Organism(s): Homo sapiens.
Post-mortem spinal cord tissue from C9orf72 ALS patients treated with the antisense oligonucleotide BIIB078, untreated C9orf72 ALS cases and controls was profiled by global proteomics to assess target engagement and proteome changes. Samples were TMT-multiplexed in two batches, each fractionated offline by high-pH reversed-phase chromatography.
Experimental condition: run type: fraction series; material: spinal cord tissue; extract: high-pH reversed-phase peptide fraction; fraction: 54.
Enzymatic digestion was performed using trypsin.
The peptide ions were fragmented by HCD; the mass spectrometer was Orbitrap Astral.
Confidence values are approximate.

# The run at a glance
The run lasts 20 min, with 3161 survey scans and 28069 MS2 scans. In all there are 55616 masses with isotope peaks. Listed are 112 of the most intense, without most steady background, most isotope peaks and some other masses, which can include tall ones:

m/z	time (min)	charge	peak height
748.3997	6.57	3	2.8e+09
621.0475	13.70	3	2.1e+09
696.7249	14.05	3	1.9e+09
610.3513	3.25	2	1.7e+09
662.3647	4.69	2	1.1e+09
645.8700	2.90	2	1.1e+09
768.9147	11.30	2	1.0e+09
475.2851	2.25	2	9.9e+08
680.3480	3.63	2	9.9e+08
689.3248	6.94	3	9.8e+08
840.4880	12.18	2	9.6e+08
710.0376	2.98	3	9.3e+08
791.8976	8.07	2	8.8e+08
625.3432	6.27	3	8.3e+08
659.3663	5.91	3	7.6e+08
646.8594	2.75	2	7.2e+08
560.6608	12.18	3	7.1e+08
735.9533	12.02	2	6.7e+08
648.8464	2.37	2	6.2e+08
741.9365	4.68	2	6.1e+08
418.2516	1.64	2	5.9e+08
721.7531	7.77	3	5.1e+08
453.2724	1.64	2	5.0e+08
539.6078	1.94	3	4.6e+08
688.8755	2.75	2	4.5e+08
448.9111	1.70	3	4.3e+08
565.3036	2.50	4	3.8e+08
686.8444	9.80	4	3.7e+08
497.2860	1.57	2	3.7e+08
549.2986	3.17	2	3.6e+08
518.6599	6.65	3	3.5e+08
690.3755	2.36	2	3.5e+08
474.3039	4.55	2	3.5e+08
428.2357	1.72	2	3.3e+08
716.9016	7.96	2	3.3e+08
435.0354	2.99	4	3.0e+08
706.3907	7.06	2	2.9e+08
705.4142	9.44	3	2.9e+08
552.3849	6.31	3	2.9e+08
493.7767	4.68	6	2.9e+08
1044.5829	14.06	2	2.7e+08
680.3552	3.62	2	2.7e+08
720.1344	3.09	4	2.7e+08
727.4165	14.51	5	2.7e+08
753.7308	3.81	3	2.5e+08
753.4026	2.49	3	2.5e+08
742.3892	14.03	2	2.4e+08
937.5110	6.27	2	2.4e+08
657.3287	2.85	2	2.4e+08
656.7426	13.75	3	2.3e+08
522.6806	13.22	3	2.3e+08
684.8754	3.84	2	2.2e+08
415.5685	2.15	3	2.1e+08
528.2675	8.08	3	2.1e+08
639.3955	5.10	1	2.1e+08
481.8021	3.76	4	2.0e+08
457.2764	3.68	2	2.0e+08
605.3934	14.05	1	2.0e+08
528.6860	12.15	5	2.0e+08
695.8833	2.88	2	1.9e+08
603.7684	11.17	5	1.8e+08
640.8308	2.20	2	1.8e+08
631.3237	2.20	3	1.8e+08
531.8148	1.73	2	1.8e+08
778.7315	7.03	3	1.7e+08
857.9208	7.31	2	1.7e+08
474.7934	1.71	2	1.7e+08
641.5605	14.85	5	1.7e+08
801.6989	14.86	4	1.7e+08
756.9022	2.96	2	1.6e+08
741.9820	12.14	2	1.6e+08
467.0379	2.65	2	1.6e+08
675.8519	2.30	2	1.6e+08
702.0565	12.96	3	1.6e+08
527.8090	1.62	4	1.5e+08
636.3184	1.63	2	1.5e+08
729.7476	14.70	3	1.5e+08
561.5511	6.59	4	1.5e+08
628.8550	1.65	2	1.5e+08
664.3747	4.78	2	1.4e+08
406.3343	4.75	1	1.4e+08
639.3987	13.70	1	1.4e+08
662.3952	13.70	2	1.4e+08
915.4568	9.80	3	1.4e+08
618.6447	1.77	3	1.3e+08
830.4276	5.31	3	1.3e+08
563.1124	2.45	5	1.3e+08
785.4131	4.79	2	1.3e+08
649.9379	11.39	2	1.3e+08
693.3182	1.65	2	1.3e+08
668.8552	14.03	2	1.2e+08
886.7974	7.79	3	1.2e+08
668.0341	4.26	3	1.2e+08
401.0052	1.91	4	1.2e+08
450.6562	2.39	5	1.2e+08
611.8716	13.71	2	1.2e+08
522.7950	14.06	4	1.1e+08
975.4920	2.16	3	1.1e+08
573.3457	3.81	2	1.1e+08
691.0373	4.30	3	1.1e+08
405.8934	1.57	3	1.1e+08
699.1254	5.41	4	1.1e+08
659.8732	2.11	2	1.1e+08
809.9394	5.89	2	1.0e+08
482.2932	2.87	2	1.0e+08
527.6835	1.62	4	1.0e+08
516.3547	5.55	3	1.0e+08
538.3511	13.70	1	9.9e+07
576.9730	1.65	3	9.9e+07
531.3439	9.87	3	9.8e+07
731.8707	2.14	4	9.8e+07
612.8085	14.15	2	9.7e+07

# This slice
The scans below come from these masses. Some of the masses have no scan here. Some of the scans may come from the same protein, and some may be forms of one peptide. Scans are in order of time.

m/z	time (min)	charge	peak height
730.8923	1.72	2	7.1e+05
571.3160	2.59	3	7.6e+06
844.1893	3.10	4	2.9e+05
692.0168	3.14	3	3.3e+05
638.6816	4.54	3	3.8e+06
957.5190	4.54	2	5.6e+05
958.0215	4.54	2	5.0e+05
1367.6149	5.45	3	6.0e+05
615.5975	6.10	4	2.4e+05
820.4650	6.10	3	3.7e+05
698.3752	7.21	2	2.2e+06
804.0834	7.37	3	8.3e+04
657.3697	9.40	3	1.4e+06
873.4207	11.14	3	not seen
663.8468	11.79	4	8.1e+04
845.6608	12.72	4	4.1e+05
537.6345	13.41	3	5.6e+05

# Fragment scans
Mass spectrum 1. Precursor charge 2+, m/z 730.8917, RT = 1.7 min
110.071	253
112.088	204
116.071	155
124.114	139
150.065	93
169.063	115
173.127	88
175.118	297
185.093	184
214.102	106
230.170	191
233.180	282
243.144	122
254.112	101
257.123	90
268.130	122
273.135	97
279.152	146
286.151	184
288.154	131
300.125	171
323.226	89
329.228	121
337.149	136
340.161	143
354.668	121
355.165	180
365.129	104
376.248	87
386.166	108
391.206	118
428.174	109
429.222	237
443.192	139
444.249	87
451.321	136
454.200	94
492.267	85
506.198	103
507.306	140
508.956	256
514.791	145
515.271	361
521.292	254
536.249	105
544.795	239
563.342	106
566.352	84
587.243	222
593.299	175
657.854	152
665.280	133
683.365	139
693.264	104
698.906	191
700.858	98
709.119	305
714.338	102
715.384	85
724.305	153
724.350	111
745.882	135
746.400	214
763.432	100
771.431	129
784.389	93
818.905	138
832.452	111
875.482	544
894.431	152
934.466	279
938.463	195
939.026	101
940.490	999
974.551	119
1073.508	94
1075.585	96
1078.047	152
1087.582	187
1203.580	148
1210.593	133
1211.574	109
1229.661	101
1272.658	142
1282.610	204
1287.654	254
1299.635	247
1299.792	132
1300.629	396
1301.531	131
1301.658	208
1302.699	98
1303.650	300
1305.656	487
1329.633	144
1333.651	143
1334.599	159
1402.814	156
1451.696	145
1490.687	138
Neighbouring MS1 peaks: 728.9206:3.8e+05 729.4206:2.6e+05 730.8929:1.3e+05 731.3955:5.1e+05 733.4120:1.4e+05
Assignments:
m/z 940.490: y10
m/z 175.118: y1
m/z 521.292: b2
m/z 746.400: b4
m/z 112.088: imm(R-NH3)
m/z 1087.582: b8
m/z 286.151: y3-NH3
m/z 1229.661: b10
m/z 715.384: y8
Candidates: {"[TMTpro]-SEPQNLGGAAGR": 0.90}
From: Ras-related protein Rab-5B (RAB5B, P61020)

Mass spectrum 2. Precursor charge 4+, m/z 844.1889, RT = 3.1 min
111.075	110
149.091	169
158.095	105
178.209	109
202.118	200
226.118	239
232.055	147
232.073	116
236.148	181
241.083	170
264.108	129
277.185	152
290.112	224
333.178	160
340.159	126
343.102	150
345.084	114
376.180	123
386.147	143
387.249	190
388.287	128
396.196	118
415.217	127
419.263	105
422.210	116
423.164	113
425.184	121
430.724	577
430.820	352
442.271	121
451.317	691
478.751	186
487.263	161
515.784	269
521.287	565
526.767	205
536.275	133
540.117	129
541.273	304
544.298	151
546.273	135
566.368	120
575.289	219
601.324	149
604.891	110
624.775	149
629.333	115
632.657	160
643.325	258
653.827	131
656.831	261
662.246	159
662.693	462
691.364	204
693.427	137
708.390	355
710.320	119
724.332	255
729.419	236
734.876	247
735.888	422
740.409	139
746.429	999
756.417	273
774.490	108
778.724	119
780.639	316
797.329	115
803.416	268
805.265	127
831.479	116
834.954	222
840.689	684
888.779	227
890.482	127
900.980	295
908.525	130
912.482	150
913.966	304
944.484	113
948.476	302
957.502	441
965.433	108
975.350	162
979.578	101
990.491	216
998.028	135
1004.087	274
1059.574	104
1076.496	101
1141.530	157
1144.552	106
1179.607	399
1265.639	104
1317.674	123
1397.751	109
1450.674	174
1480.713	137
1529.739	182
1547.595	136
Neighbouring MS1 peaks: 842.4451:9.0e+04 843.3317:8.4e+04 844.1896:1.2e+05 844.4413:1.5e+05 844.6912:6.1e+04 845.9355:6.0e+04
Assignments:
m/z 451.317: y1
m/z 521.287: b2
m/z 708.390: y9(2+)
m/z 756.417: b13-H2O(2+)
m/z 643.325: y8-NH3(2+)
m/z 834.954: b14-NH3(2+)
m/z 912.482: b16-H2O(2+)
m/z 693.427: y3
m/z 908.525: y5
m/z 1397.751: y9-H2O
Candidates: {"[TMTpro]-SEPQNLGGAAGRSRGVDLHEQSQQNK[TMTpro] picked at isotope +2": 0.15, "[TMTpro]-SEPQNLGGAAGRSRGVDLHEQ[Deamidated]SQQNK[TMTpro] picked at isotope +1": 0.15, "[TMTpro]-SEPQN[Deamidated]LGGAAGRSRGVDLHEQSQQNK[TMTpro] picked at isotope +1": 0.10}
The 1 Da shift has two readings: isotope or deamidation.
From: Ras-related protein Rab-5B (RAB5B, P61020), if the peptide is right

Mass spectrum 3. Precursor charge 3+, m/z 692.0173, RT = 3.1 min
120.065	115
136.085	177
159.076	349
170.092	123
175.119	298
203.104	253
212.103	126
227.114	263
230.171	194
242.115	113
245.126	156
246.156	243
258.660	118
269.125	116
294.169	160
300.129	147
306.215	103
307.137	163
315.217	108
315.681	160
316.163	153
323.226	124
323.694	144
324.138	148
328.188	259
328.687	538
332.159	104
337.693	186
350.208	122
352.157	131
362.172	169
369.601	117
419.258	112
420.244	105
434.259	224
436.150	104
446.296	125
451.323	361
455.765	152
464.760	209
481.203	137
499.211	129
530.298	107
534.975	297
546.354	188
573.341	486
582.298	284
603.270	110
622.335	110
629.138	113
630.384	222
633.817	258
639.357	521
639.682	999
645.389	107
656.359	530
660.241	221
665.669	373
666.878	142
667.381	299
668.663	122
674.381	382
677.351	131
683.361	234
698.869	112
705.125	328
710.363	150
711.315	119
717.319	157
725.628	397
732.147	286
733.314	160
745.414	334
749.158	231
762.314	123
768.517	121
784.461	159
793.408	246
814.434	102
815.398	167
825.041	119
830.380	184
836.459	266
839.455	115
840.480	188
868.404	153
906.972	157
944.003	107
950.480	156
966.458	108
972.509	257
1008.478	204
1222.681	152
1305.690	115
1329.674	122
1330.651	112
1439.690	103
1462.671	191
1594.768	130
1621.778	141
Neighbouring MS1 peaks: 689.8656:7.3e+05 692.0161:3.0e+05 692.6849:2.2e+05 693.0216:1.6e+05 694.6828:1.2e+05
Assignments: no ion series assigned
Candidates: none found

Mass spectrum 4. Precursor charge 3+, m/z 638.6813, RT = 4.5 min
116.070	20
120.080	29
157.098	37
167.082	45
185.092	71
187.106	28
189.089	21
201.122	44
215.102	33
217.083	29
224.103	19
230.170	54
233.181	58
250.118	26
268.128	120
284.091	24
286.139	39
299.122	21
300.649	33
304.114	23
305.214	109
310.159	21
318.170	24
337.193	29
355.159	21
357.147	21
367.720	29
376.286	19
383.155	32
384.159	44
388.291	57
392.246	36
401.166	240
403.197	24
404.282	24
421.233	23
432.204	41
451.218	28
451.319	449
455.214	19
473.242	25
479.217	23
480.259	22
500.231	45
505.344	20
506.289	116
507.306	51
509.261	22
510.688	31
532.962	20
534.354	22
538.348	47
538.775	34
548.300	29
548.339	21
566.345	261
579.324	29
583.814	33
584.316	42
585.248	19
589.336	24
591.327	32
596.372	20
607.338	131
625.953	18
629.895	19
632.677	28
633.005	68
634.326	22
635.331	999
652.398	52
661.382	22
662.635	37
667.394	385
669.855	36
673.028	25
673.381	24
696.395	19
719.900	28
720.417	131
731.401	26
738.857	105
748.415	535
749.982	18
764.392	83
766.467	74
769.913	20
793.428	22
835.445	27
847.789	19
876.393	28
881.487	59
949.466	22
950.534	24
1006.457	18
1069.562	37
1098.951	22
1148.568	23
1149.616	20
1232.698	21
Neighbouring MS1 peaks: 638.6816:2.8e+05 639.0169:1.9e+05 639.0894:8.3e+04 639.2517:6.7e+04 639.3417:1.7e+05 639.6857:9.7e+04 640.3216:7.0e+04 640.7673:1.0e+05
Assignments:
m/z 635.331: b3
m/z 748.415: b4
m/z 451.319: y1
m/z 667.394: y3
m/z 566.345: y2
m/z 401.166: internal PSTD
m/z 720.417: a4
m/z 607.338: a3
m/z 268.128: internal PST-H2O
m/z 506.289: b2
m/z 305.214: whole tag
m/z 766.467: y4
m/z 185.092: internal PS
m/z 633.005: parent-NH3(3+)
m/z 881.487: y5
m/z 167.082: internal PS-H2O
m/z 500.231: internal PSTDV
m/z 201.122: internal VT
m/z 584.316: y8(2+) M+1
m/z 286.139: internal PST
m/z 1069.562: y7
m/z 157.098: internal PS-CO
m/z 392.246: b1
m/z 215.102: internal DV
m/z 583.814: y8(2+)
m/z 217.083: internal TD
m/z 632.677: parent-H2O(3+)
m/z 187.106: internal DV-CO
m/z 304.114: internal STD
m/z 1148.568: b8
m/z 189.089: internal ST
m/z 548.339: y2-H2O
Candidates: {"[TMTpro]-SNEIPSTDVTDK[TMTpro]": 0.99}
From: Isoform TrkB-T1 of BDNF/NT-3 growth factors receptor (NTRK2, Q16620-2) (or a close relative)

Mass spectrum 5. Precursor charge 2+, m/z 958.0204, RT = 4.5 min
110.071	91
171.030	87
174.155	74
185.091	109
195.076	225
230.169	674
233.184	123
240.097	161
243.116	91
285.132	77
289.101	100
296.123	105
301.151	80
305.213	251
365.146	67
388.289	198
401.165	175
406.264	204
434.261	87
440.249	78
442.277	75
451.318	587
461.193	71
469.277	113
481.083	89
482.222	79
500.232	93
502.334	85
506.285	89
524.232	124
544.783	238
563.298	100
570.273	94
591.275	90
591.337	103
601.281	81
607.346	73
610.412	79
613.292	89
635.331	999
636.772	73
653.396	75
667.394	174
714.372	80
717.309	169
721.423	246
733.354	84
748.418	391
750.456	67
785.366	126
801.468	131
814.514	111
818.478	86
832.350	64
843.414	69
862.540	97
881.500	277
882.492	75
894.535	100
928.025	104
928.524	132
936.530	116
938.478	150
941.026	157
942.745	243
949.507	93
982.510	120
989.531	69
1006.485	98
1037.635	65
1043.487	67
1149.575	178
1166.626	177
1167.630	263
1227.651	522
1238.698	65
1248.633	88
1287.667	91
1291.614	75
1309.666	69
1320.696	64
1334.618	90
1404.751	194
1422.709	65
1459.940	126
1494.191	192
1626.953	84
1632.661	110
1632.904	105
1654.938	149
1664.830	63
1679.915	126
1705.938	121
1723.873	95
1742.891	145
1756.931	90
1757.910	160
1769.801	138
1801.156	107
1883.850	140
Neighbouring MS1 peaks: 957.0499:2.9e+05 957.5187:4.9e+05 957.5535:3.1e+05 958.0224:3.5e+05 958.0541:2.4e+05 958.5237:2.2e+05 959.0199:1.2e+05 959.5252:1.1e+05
Assignments:
m/z 635.331: b3
m/z 451.318: y1
m/z 748.418: b4
m/z 881.500: y5
m/z 1167.630: y8 M+1
m/z 305.213: whole tag
m/z 1149.575: y8-NH3
m/z 1166.626: y8
m/z 401.165: internal PSTD
m/z 667.394: y3
m/z 500.232: internal PSTDV
m/z 506.285: b2
m/z 601.281: internal PSTDVT
m/z 607.346: a3
Candidates: {"[TMTpro]-SNEIPSTDVTDK[TMTpro] picked at isotope +1": 0.99}
From: Isoform TrkB-T1 of BDNF/NT-3 growth factors receptor (NTRK2, Q16620-2) (or a close relative)

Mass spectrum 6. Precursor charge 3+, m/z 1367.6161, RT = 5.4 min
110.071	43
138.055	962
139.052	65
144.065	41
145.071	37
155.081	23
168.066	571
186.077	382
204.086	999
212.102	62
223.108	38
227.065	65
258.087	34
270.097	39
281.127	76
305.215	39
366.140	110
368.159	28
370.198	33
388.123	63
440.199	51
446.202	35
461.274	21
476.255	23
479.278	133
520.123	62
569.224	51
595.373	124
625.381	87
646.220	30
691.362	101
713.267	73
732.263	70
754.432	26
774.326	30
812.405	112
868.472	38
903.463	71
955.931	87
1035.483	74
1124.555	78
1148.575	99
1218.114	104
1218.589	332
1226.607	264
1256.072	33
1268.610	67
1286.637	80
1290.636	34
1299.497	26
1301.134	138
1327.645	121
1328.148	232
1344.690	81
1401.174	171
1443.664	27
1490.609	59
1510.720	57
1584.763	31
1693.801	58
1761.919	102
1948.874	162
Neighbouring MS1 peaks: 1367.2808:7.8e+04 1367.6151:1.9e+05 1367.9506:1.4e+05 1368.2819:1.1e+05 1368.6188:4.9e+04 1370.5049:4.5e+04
Assignments:
m/z 204.086: ox HexNAc
m/z 138.055: ox HexNAc fragment
m/z 168.066: ox HexNAc-2H2O
m/z 186.077: ox HexNAc-H2O
m/z 1226.607: Y0(2+)
m/z 1328.148: Y1(2+)
m/z 1401.174: Y1+Fuc(2+)
m/z 479.278: b2
m/z 366.140: ox HexHexNAc
m/z 691.362: b4
m/z 1148.575: b8
m/z 625.381: y3
m/z 1286.637: y8-H2O
m/z 1124.555: y7-NH3
m/z 1035.483: b7
m/z 1510.720: Y3(2+)
m/z 144.065: ox HexNAc fragment
m/z 305.215: whole tag
m/z 868.472: y5
m/z 1584.763: b11
m/z 754.432: y4
m/z 461.274: b2-H2O
Candidates: {"[TMTpro]-SSPDTQDLYC[Carbamidomethyl]LN[Glycan:HexNAc5Hex3Fuc1]ESSK[TMTpro] picked at isotope +1": 0.90}
From: Isoform TrkB-T1 of BDNF/NT-3 growth factors receptor (NTRK2, Q16620-2) (or a close relative)

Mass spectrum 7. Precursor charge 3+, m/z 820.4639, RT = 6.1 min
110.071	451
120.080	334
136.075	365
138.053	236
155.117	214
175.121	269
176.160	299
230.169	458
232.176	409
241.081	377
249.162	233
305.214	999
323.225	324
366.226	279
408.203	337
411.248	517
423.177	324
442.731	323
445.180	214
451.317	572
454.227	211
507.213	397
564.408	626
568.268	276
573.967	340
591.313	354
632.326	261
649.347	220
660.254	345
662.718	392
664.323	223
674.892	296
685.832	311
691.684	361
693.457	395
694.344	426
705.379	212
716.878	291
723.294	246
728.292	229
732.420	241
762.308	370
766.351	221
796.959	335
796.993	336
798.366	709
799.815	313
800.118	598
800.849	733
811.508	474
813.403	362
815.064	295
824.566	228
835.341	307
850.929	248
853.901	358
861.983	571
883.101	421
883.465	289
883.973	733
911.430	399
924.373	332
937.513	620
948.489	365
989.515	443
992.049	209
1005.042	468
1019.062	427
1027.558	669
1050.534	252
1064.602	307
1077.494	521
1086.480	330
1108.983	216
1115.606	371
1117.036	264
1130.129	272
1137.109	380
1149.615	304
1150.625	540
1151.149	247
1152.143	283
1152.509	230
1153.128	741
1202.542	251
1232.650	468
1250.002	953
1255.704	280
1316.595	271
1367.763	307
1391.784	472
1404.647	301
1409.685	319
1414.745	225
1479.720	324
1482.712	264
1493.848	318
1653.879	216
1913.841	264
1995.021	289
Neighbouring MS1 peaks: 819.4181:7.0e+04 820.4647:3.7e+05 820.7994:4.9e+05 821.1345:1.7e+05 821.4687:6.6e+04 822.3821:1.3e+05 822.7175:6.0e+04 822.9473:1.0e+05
Assignments:
m/z 305.214: whole tag
m/z 883.973: b11(2+)
m/z 1027.558: y13(2+)
m/z 564.408: y2
m/z 937.513: y5
m/z 451.317: y1
m/z 1005.042: b13(2+)
m/z 1019.062: y13-NH3(2+)
m/z 693.457: y3
m/z 948.489: b12(2+)
m/z 992.049: y12(2+)
Candidates: {"[TMTpro]-TAAENAEK[TMTpro]VEDELK[TMTpro]": 0.90}
From: Leucine-rich repeat flightless-interacting protein 2 (LRRFIP2, Q9Y608)

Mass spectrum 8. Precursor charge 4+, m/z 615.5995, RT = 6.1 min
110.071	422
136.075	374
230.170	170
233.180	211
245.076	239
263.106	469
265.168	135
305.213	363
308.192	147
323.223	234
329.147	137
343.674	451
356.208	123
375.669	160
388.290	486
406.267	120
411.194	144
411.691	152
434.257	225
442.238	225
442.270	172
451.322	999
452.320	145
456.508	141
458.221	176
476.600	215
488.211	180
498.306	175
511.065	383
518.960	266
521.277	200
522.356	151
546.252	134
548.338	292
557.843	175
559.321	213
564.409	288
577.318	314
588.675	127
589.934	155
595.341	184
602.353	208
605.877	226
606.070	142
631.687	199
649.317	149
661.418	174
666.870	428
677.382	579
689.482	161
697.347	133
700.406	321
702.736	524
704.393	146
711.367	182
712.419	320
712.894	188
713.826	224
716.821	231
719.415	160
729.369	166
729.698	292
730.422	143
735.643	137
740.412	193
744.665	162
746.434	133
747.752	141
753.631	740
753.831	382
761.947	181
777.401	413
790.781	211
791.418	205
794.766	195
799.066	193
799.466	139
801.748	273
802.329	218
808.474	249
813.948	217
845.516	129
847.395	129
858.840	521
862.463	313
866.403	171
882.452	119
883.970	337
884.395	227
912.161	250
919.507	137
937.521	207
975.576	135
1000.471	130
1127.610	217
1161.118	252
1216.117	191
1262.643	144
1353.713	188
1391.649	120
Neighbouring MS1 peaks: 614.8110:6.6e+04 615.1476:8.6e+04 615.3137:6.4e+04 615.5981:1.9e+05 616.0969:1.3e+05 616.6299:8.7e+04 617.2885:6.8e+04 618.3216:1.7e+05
Same neutral mass as scan 7, at another charge and at about the same time. The peaks in common include that scan's b11(2+), y1, y2 and y5.
Assignments:
m/z 451.322: y1
m/z 677.382: b4
m/z 305.213: whole tag
m/z 883.970: b11(2+)
m/z 712.419: b8(2+)
m/z 862.463: b6
m/z 548.338: b3
m/z 564.409: y2
m/z 808.474: y4
m/z 937.521: y5
m/z 791.418: b5
m/z 761.947: b9(2+)
m/z 799.466: y8(2+)
m/z 919.507: y5-H2O
m/z 406.267: b1
Candidates: {"[TMTpro]-TAAENAEK[TMTpro]VEDELK[TMTpro]": 0.99}
From: Leucine-rich repeat flightless-interacting protein 2 (LRRFIP2, Q9Y608)

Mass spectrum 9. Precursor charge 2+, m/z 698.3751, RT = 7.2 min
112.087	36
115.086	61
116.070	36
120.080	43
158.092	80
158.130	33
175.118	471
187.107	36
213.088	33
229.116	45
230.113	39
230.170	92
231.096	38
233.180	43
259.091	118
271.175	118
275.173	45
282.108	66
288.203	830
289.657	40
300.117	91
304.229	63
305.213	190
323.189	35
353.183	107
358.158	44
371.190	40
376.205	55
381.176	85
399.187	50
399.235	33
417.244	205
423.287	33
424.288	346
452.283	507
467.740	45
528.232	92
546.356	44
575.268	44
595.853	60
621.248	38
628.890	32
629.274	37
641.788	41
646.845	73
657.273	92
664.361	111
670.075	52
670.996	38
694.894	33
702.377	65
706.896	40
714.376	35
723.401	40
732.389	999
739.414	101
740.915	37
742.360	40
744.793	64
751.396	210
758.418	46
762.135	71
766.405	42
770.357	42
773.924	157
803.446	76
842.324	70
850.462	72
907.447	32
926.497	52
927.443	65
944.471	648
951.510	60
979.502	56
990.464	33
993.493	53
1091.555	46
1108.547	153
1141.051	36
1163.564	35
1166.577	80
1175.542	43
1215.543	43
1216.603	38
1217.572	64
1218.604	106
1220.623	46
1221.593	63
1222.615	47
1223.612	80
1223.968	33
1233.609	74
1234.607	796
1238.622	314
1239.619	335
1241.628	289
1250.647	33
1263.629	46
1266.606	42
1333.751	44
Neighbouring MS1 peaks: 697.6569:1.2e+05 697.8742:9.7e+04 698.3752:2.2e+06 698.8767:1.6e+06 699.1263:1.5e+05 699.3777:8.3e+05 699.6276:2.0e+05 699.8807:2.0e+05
Assignments:
m/z 732.389: y6
m/z 288.203: y2
m/z 944.471: y8
m/z 452.283: b1
m/z 175.118: y1
m/z 424.288: a1
m/z 751.396: b4
m/z 417.244: y3
m/z 305.213: whole tag
m/z 1108.547: b7
m/z 259.091: internal EE
m/z 271.175: y2-NH3
m/z 664.361: b3
m/z 528.232: internal PDSVE
m/z 657.273: internal PDSVEE
m/z 300.117: internal PDS
m/z 158.092: y1-NH3
m/z 850.462: b5
m/z 282.108: internal PDS-H2O
m/z 927.443: y8-NH3
m/z 951.510: a6
m/z 979.502: b6
m/z 399.187: internal PDSV
m/z 229.116: internal VE
m/z 358.158: internal VEE
m/z 120.080: imm(F)
m/z 723.401: a4
m/z 231.096: internal EE-CO
m/z 112.087: imm(R-NH3)
m/z 187.107: internal SV
m/z 714.376: y6-H2O
m/z 213.088: internal PD
m/z 399.235: y3-H2O
Candidates: {"[TMTpro]-FPDSVEELR": 0.99}
From: Mitochondrial import receptor subunit TOM34 (TOMM34, Q15785)

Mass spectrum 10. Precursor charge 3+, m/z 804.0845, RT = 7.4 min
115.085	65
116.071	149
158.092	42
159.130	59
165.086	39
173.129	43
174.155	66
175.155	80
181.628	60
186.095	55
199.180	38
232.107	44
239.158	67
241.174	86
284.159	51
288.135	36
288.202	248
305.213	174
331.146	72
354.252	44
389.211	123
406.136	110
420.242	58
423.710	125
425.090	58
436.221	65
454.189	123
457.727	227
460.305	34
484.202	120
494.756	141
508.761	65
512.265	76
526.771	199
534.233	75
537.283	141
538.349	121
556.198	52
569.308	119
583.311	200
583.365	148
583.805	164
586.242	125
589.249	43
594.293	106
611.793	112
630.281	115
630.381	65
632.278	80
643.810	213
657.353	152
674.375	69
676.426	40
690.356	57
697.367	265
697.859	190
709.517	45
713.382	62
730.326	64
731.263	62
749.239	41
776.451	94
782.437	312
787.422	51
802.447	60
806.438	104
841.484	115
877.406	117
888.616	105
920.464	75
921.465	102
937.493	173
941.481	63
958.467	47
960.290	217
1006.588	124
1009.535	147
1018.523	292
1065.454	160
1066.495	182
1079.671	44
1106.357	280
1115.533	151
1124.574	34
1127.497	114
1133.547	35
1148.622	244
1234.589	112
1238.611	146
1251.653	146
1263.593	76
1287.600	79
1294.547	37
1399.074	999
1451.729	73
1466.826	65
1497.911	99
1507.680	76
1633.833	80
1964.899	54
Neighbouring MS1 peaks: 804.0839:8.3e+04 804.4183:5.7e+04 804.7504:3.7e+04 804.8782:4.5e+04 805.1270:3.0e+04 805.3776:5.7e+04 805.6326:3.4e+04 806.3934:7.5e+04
Assignments:
m/z 697.367: b11(2+)
m/z 288.202: y2
m/z 583.311: b9(2+)
m/z 526.771: b8(2+)
m/z 305.213: whole tag
m/z 1115.533: y10-NH3
m/z 389.211: b5(2+)
m/z 1633.833: y15
m/z 920.464: y8
m/z 787.422: y7-H2O
m/z 158.092: y1-NH3
Candidates: {"[TMTpro]-RGSGDTSSLIDPDTSLSELR": 0.90}
From: Leucine-rich repeat flightless-interacting protein 2 (LRRFIP2, Q9Y608)

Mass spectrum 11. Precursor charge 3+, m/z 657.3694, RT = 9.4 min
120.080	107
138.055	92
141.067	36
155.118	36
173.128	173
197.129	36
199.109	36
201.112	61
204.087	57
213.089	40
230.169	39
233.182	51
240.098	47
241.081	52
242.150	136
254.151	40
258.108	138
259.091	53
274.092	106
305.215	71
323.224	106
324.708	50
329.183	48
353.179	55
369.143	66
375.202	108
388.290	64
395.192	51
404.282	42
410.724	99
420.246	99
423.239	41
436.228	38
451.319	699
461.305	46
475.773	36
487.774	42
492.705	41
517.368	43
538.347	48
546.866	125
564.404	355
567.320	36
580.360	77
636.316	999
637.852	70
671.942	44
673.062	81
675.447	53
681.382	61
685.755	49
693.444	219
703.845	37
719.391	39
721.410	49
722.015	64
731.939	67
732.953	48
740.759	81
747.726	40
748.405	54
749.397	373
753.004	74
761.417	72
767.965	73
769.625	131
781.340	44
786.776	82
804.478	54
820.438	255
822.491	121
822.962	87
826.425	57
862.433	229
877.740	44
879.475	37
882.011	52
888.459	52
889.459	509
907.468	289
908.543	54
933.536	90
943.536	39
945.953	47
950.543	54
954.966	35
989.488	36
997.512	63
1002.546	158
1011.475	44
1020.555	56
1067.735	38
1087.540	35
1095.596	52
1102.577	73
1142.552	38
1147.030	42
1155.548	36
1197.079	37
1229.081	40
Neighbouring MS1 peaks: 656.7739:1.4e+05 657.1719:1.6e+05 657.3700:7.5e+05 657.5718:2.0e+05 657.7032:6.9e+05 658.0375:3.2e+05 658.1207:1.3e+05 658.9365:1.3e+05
Assignments:
m/z 636.316: b3
m/z 451.319: y1
m/z 889.459: b6-H2O
m/z 749.397: b4
m/z 564.404: y2
m/z 907.468: b6
m/z 820.438: b5
m/z 693.444: y3
m/z 1002.546: b7-H2O
m/z 258.108: internal QE
m/z 242.150: internal LQ
m/z 822.491: y4
m/z 420.246: b1
m/z 305.215: whole tag
m/z 1020.555: b7
m/z 950.543: y5
m/z 804.478: y4-H2O
m/z 259.091: internal EE
m/z 241.081: internal EE-H2O
m/z 721.410: a4
m/z 329.183: internal SLQ
m/z 240.098: internal QE-H2O
m/z 879.475: a6
m/z 475.773: y5(2+)
m/z 567.320: y7-NH3(2+)
Candidates: {"[TMTpro]-DTDIASLQEELK[TMTpro]": 0.99}
From: Sarcolemmal membrane-associated protein (SLMAP, Q14BN4)

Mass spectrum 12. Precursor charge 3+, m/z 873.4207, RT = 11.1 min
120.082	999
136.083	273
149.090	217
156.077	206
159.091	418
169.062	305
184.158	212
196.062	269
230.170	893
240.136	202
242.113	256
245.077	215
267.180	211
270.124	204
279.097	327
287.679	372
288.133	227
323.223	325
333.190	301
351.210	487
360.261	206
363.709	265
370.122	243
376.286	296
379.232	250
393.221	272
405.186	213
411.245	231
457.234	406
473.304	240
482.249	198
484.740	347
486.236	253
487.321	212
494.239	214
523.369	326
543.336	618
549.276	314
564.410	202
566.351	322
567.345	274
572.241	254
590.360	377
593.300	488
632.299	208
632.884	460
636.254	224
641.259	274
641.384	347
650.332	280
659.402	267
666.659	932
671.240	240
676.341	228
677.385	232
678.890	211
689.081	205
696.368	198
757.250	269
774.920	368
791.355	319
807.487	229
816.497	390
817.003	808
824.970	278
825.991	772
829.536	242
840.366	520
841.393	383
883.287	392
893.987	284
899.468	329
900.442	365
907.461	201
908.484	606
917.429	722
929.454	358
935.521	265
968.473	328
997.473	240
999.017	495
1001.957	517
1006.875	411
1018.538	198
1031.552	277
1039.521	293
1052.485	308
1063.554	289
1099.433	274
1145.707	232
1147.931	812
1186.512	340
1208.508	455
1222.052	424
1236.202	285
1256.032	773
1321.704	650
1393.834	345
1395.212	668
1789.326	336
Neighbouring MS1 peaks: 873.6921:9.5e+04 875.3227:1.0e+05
Assignments: no ion series assigned
Candidates: no confident match

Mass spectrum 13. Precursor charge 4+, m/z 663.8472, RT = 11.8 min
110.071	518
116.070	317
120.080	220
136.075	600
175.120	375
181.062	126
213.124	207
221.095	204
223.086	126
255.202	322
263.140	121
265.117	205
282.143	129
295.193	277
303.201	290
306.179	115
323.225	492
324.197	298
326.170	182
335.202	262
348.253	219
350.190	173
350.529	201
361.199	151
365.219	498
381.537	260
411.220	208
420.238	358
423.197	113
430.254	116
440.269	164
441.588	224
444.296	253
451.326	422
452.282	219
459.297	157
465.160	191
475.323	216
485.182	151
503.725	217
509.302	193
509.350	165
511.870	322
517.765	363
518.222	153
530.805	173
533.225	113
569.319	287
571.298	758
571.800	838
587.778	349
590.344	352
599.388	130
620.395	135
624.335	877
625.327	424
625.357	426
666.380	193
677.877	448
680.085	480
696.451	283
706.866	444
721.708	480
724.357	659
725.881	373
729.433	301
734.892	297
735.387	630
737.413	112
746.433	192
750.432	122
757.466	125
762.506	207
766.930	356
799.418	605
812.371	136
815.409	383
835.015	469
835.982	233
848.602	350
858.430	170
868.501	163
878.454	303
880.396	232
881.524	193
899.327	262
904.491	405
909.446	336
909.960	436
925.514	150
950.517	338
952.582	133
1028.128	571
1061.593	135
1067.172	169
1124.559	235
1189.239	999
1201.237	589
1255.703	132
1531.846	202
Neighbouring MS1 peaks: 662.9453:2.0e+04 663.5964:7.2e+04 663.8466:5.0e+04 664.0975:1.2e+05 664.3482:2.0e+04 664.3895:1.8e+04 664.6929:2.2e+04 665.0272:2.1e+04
Assignments:
m/z 624.335: b3
m/z 571.800: y10(2+) M+1
m/z 571.298: y10(2+)
m/z 735.387: y13(2+) M+1
m/z 799.418: y14(2+)
m/z 136.075: imm(Y)
m/z 365.219: y6(2+)
m/z 175.120: y1
m/z 725.881: y13-H2O(2+)
m/z 909.446: y16(2+)
m/z 729.433: y6
m/z 734.892: y13(2+)
m/z 444.296: y4
m/z 1124.559: y10-NH3
m/z 120.080: imm(F)
m/z 452.282: b1
m/z 411.220: internal IPEA
m/z 509.302: b2
m/z 465.160: internal GYED
m/z 326.170: internal DPL
Candidates: {"[TMTpro]-FGDPLGYEDVIPEADREGVIR picked at isotope +1": 0.99}
From: Integrin alpha-M (ITGAM, P11215)

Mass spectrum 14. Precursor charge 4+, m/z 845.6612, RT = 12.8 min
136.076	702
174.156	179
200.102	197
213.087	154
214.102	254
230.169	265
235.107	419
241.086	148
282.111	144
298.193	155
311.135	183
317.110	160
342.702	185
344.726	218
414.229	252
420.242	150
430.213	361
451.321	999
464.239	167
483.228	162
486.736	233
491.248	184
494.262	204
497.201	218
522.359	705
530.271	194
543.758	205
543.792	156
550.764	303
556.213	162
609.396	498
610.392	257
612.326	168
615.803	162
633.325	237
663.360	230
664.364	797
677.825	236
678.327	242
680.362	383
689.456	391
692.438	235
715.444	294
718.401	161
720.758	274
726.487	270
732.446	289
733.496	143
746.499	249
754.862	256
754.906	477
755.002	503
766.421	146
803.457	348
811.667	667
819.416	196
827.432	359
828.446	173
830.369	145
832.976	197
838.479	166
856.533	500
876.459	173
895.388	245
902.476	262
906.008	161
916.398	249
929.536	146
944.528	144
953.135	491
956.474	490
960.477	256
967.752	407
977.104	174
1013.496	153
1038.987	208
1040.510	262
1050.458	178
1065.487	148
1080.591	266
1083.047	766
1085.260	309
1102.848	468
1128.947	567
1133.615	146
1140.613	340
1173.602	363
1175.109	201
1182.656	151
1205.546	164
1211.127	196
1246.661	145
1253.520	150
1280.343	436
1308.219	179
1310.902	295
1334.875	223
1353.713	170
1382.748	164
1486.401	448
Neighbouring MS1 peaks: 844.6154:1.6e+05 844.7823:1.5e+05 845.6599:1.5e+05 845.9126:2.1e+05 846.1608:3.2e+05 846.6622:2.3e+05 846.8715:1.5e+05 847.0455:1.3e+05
Assignments:
m/z 451.321: y1
m/z 664.364: b3
m/z 522.359: y2
m/z 136.076: imm(Y)
m/z 609.396: y3
m/z 956.474: b5
m/z 827.432: b4
m/z 692.438: y4-H2O
m/z 420.242: y5(2+)
m/z 1246.661: y8
Candidates: {"[TMTpro]-MVEYEEAQAYADDNSLLFM[Oxidation]ETSAK[TMTpro]": 0.90}
From: Ras-related protein Rab-5B (RAB5B, P61020)

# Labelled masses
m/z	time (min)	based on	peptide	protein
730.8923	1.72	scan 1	[TMTpro]-SEPQNLGGAAGR	RAB5B
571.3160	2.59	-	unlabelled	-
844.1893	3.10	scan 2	[TMTpro]-SEPQNLGGAAGRSRGVDLHEQSQQNK[TMTpro] picked at isotope +2 (only a guess)	RAB5B, if the peptide is right
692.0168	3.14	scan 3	unlabelled	-
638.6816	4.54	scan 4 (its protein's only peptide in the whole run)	[TMTpro]-SNEIPSTDVTDK[TMTpro]	NTRK2 (or a close relative) (rests on one peptide)
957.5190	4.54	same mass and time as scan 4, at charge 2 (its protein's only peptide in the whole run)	[TMTpro]-SNEIPSTDVTDK[TMTpro]	NTRK2 (or a close relative) (rests on one peptide)
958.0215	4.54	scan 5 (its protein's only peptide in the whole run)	[TMTpro]-SNEIPSTDVTDK[TMTpro] picked at isotope +1	NTRK2 (or a close relative) (rests on one peptide)
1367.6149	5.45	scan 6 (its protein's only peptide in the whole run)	[TMTpro]-SSPDTQDLYC[Carbamidomethyl]LN[Glycan:HexNAc5Hex3Fuc1]ESSK[TMTpro] picked at isotope +1	NTRK2 (or a close relative) (rests on one peptide)
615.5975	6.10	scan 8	[TMTpro]-TAAENAEK[TMTpro]VEDELK[TMTpro]	LRRFIP2
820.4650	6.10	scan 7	[TMTpro]-TAAENAEK[TMTpro]VEDELK[TMTpro]	LRRFIP2
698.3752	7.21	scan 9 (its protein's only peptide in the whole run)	[TMTpro]-FPDSVEELR	TOMM34 (rests on one peptide)
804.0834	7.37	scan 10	[TMTpro]-RGSGDTSSLIDPDTSLSELR	LRRFIP2
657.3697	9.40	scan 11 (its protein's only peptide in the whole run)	[TMTpro]-DTDIASLQEELK[TMTpro]	SLMAP (rests on one peptide)
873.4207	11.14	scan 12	unlabelled	-
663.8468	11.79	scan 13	[TMTpro]-FGDPLGYEDVIPEADREGVIR picked at isotope +1	ITGAM
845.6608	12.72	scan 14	[TMTpro]-MVEYEEAQAYADDNSLLFM[Oxidation]ETSAK[TMTpro]	RAB5B
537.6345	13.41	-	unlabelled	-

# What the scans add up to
- Scans 1 and 14: 2 peptides of Ras-related protein Rab-5B (RAB5B, P61020). These scans cover residues 142-165 and 184-195 of its 215 residues. Scan 2 may belong here too.
- Scans 4, 5 and 6: 2 peptides of Isoform TrkB-T1 of BDNF/NT-3 growth factors receptor (NTRK2, Q16620-2). These scans cover residues 167-182 and 414-425 of its 477 residues. Each could also come from a close relative.
- Scans 7, 8 and 10: 2 peptides of Leucine-rich repeat flightless-interacting protein 2 (LRRFIP2, Q9Y608). These scans cover residues 326-345 and 663-676 of its 721 residues.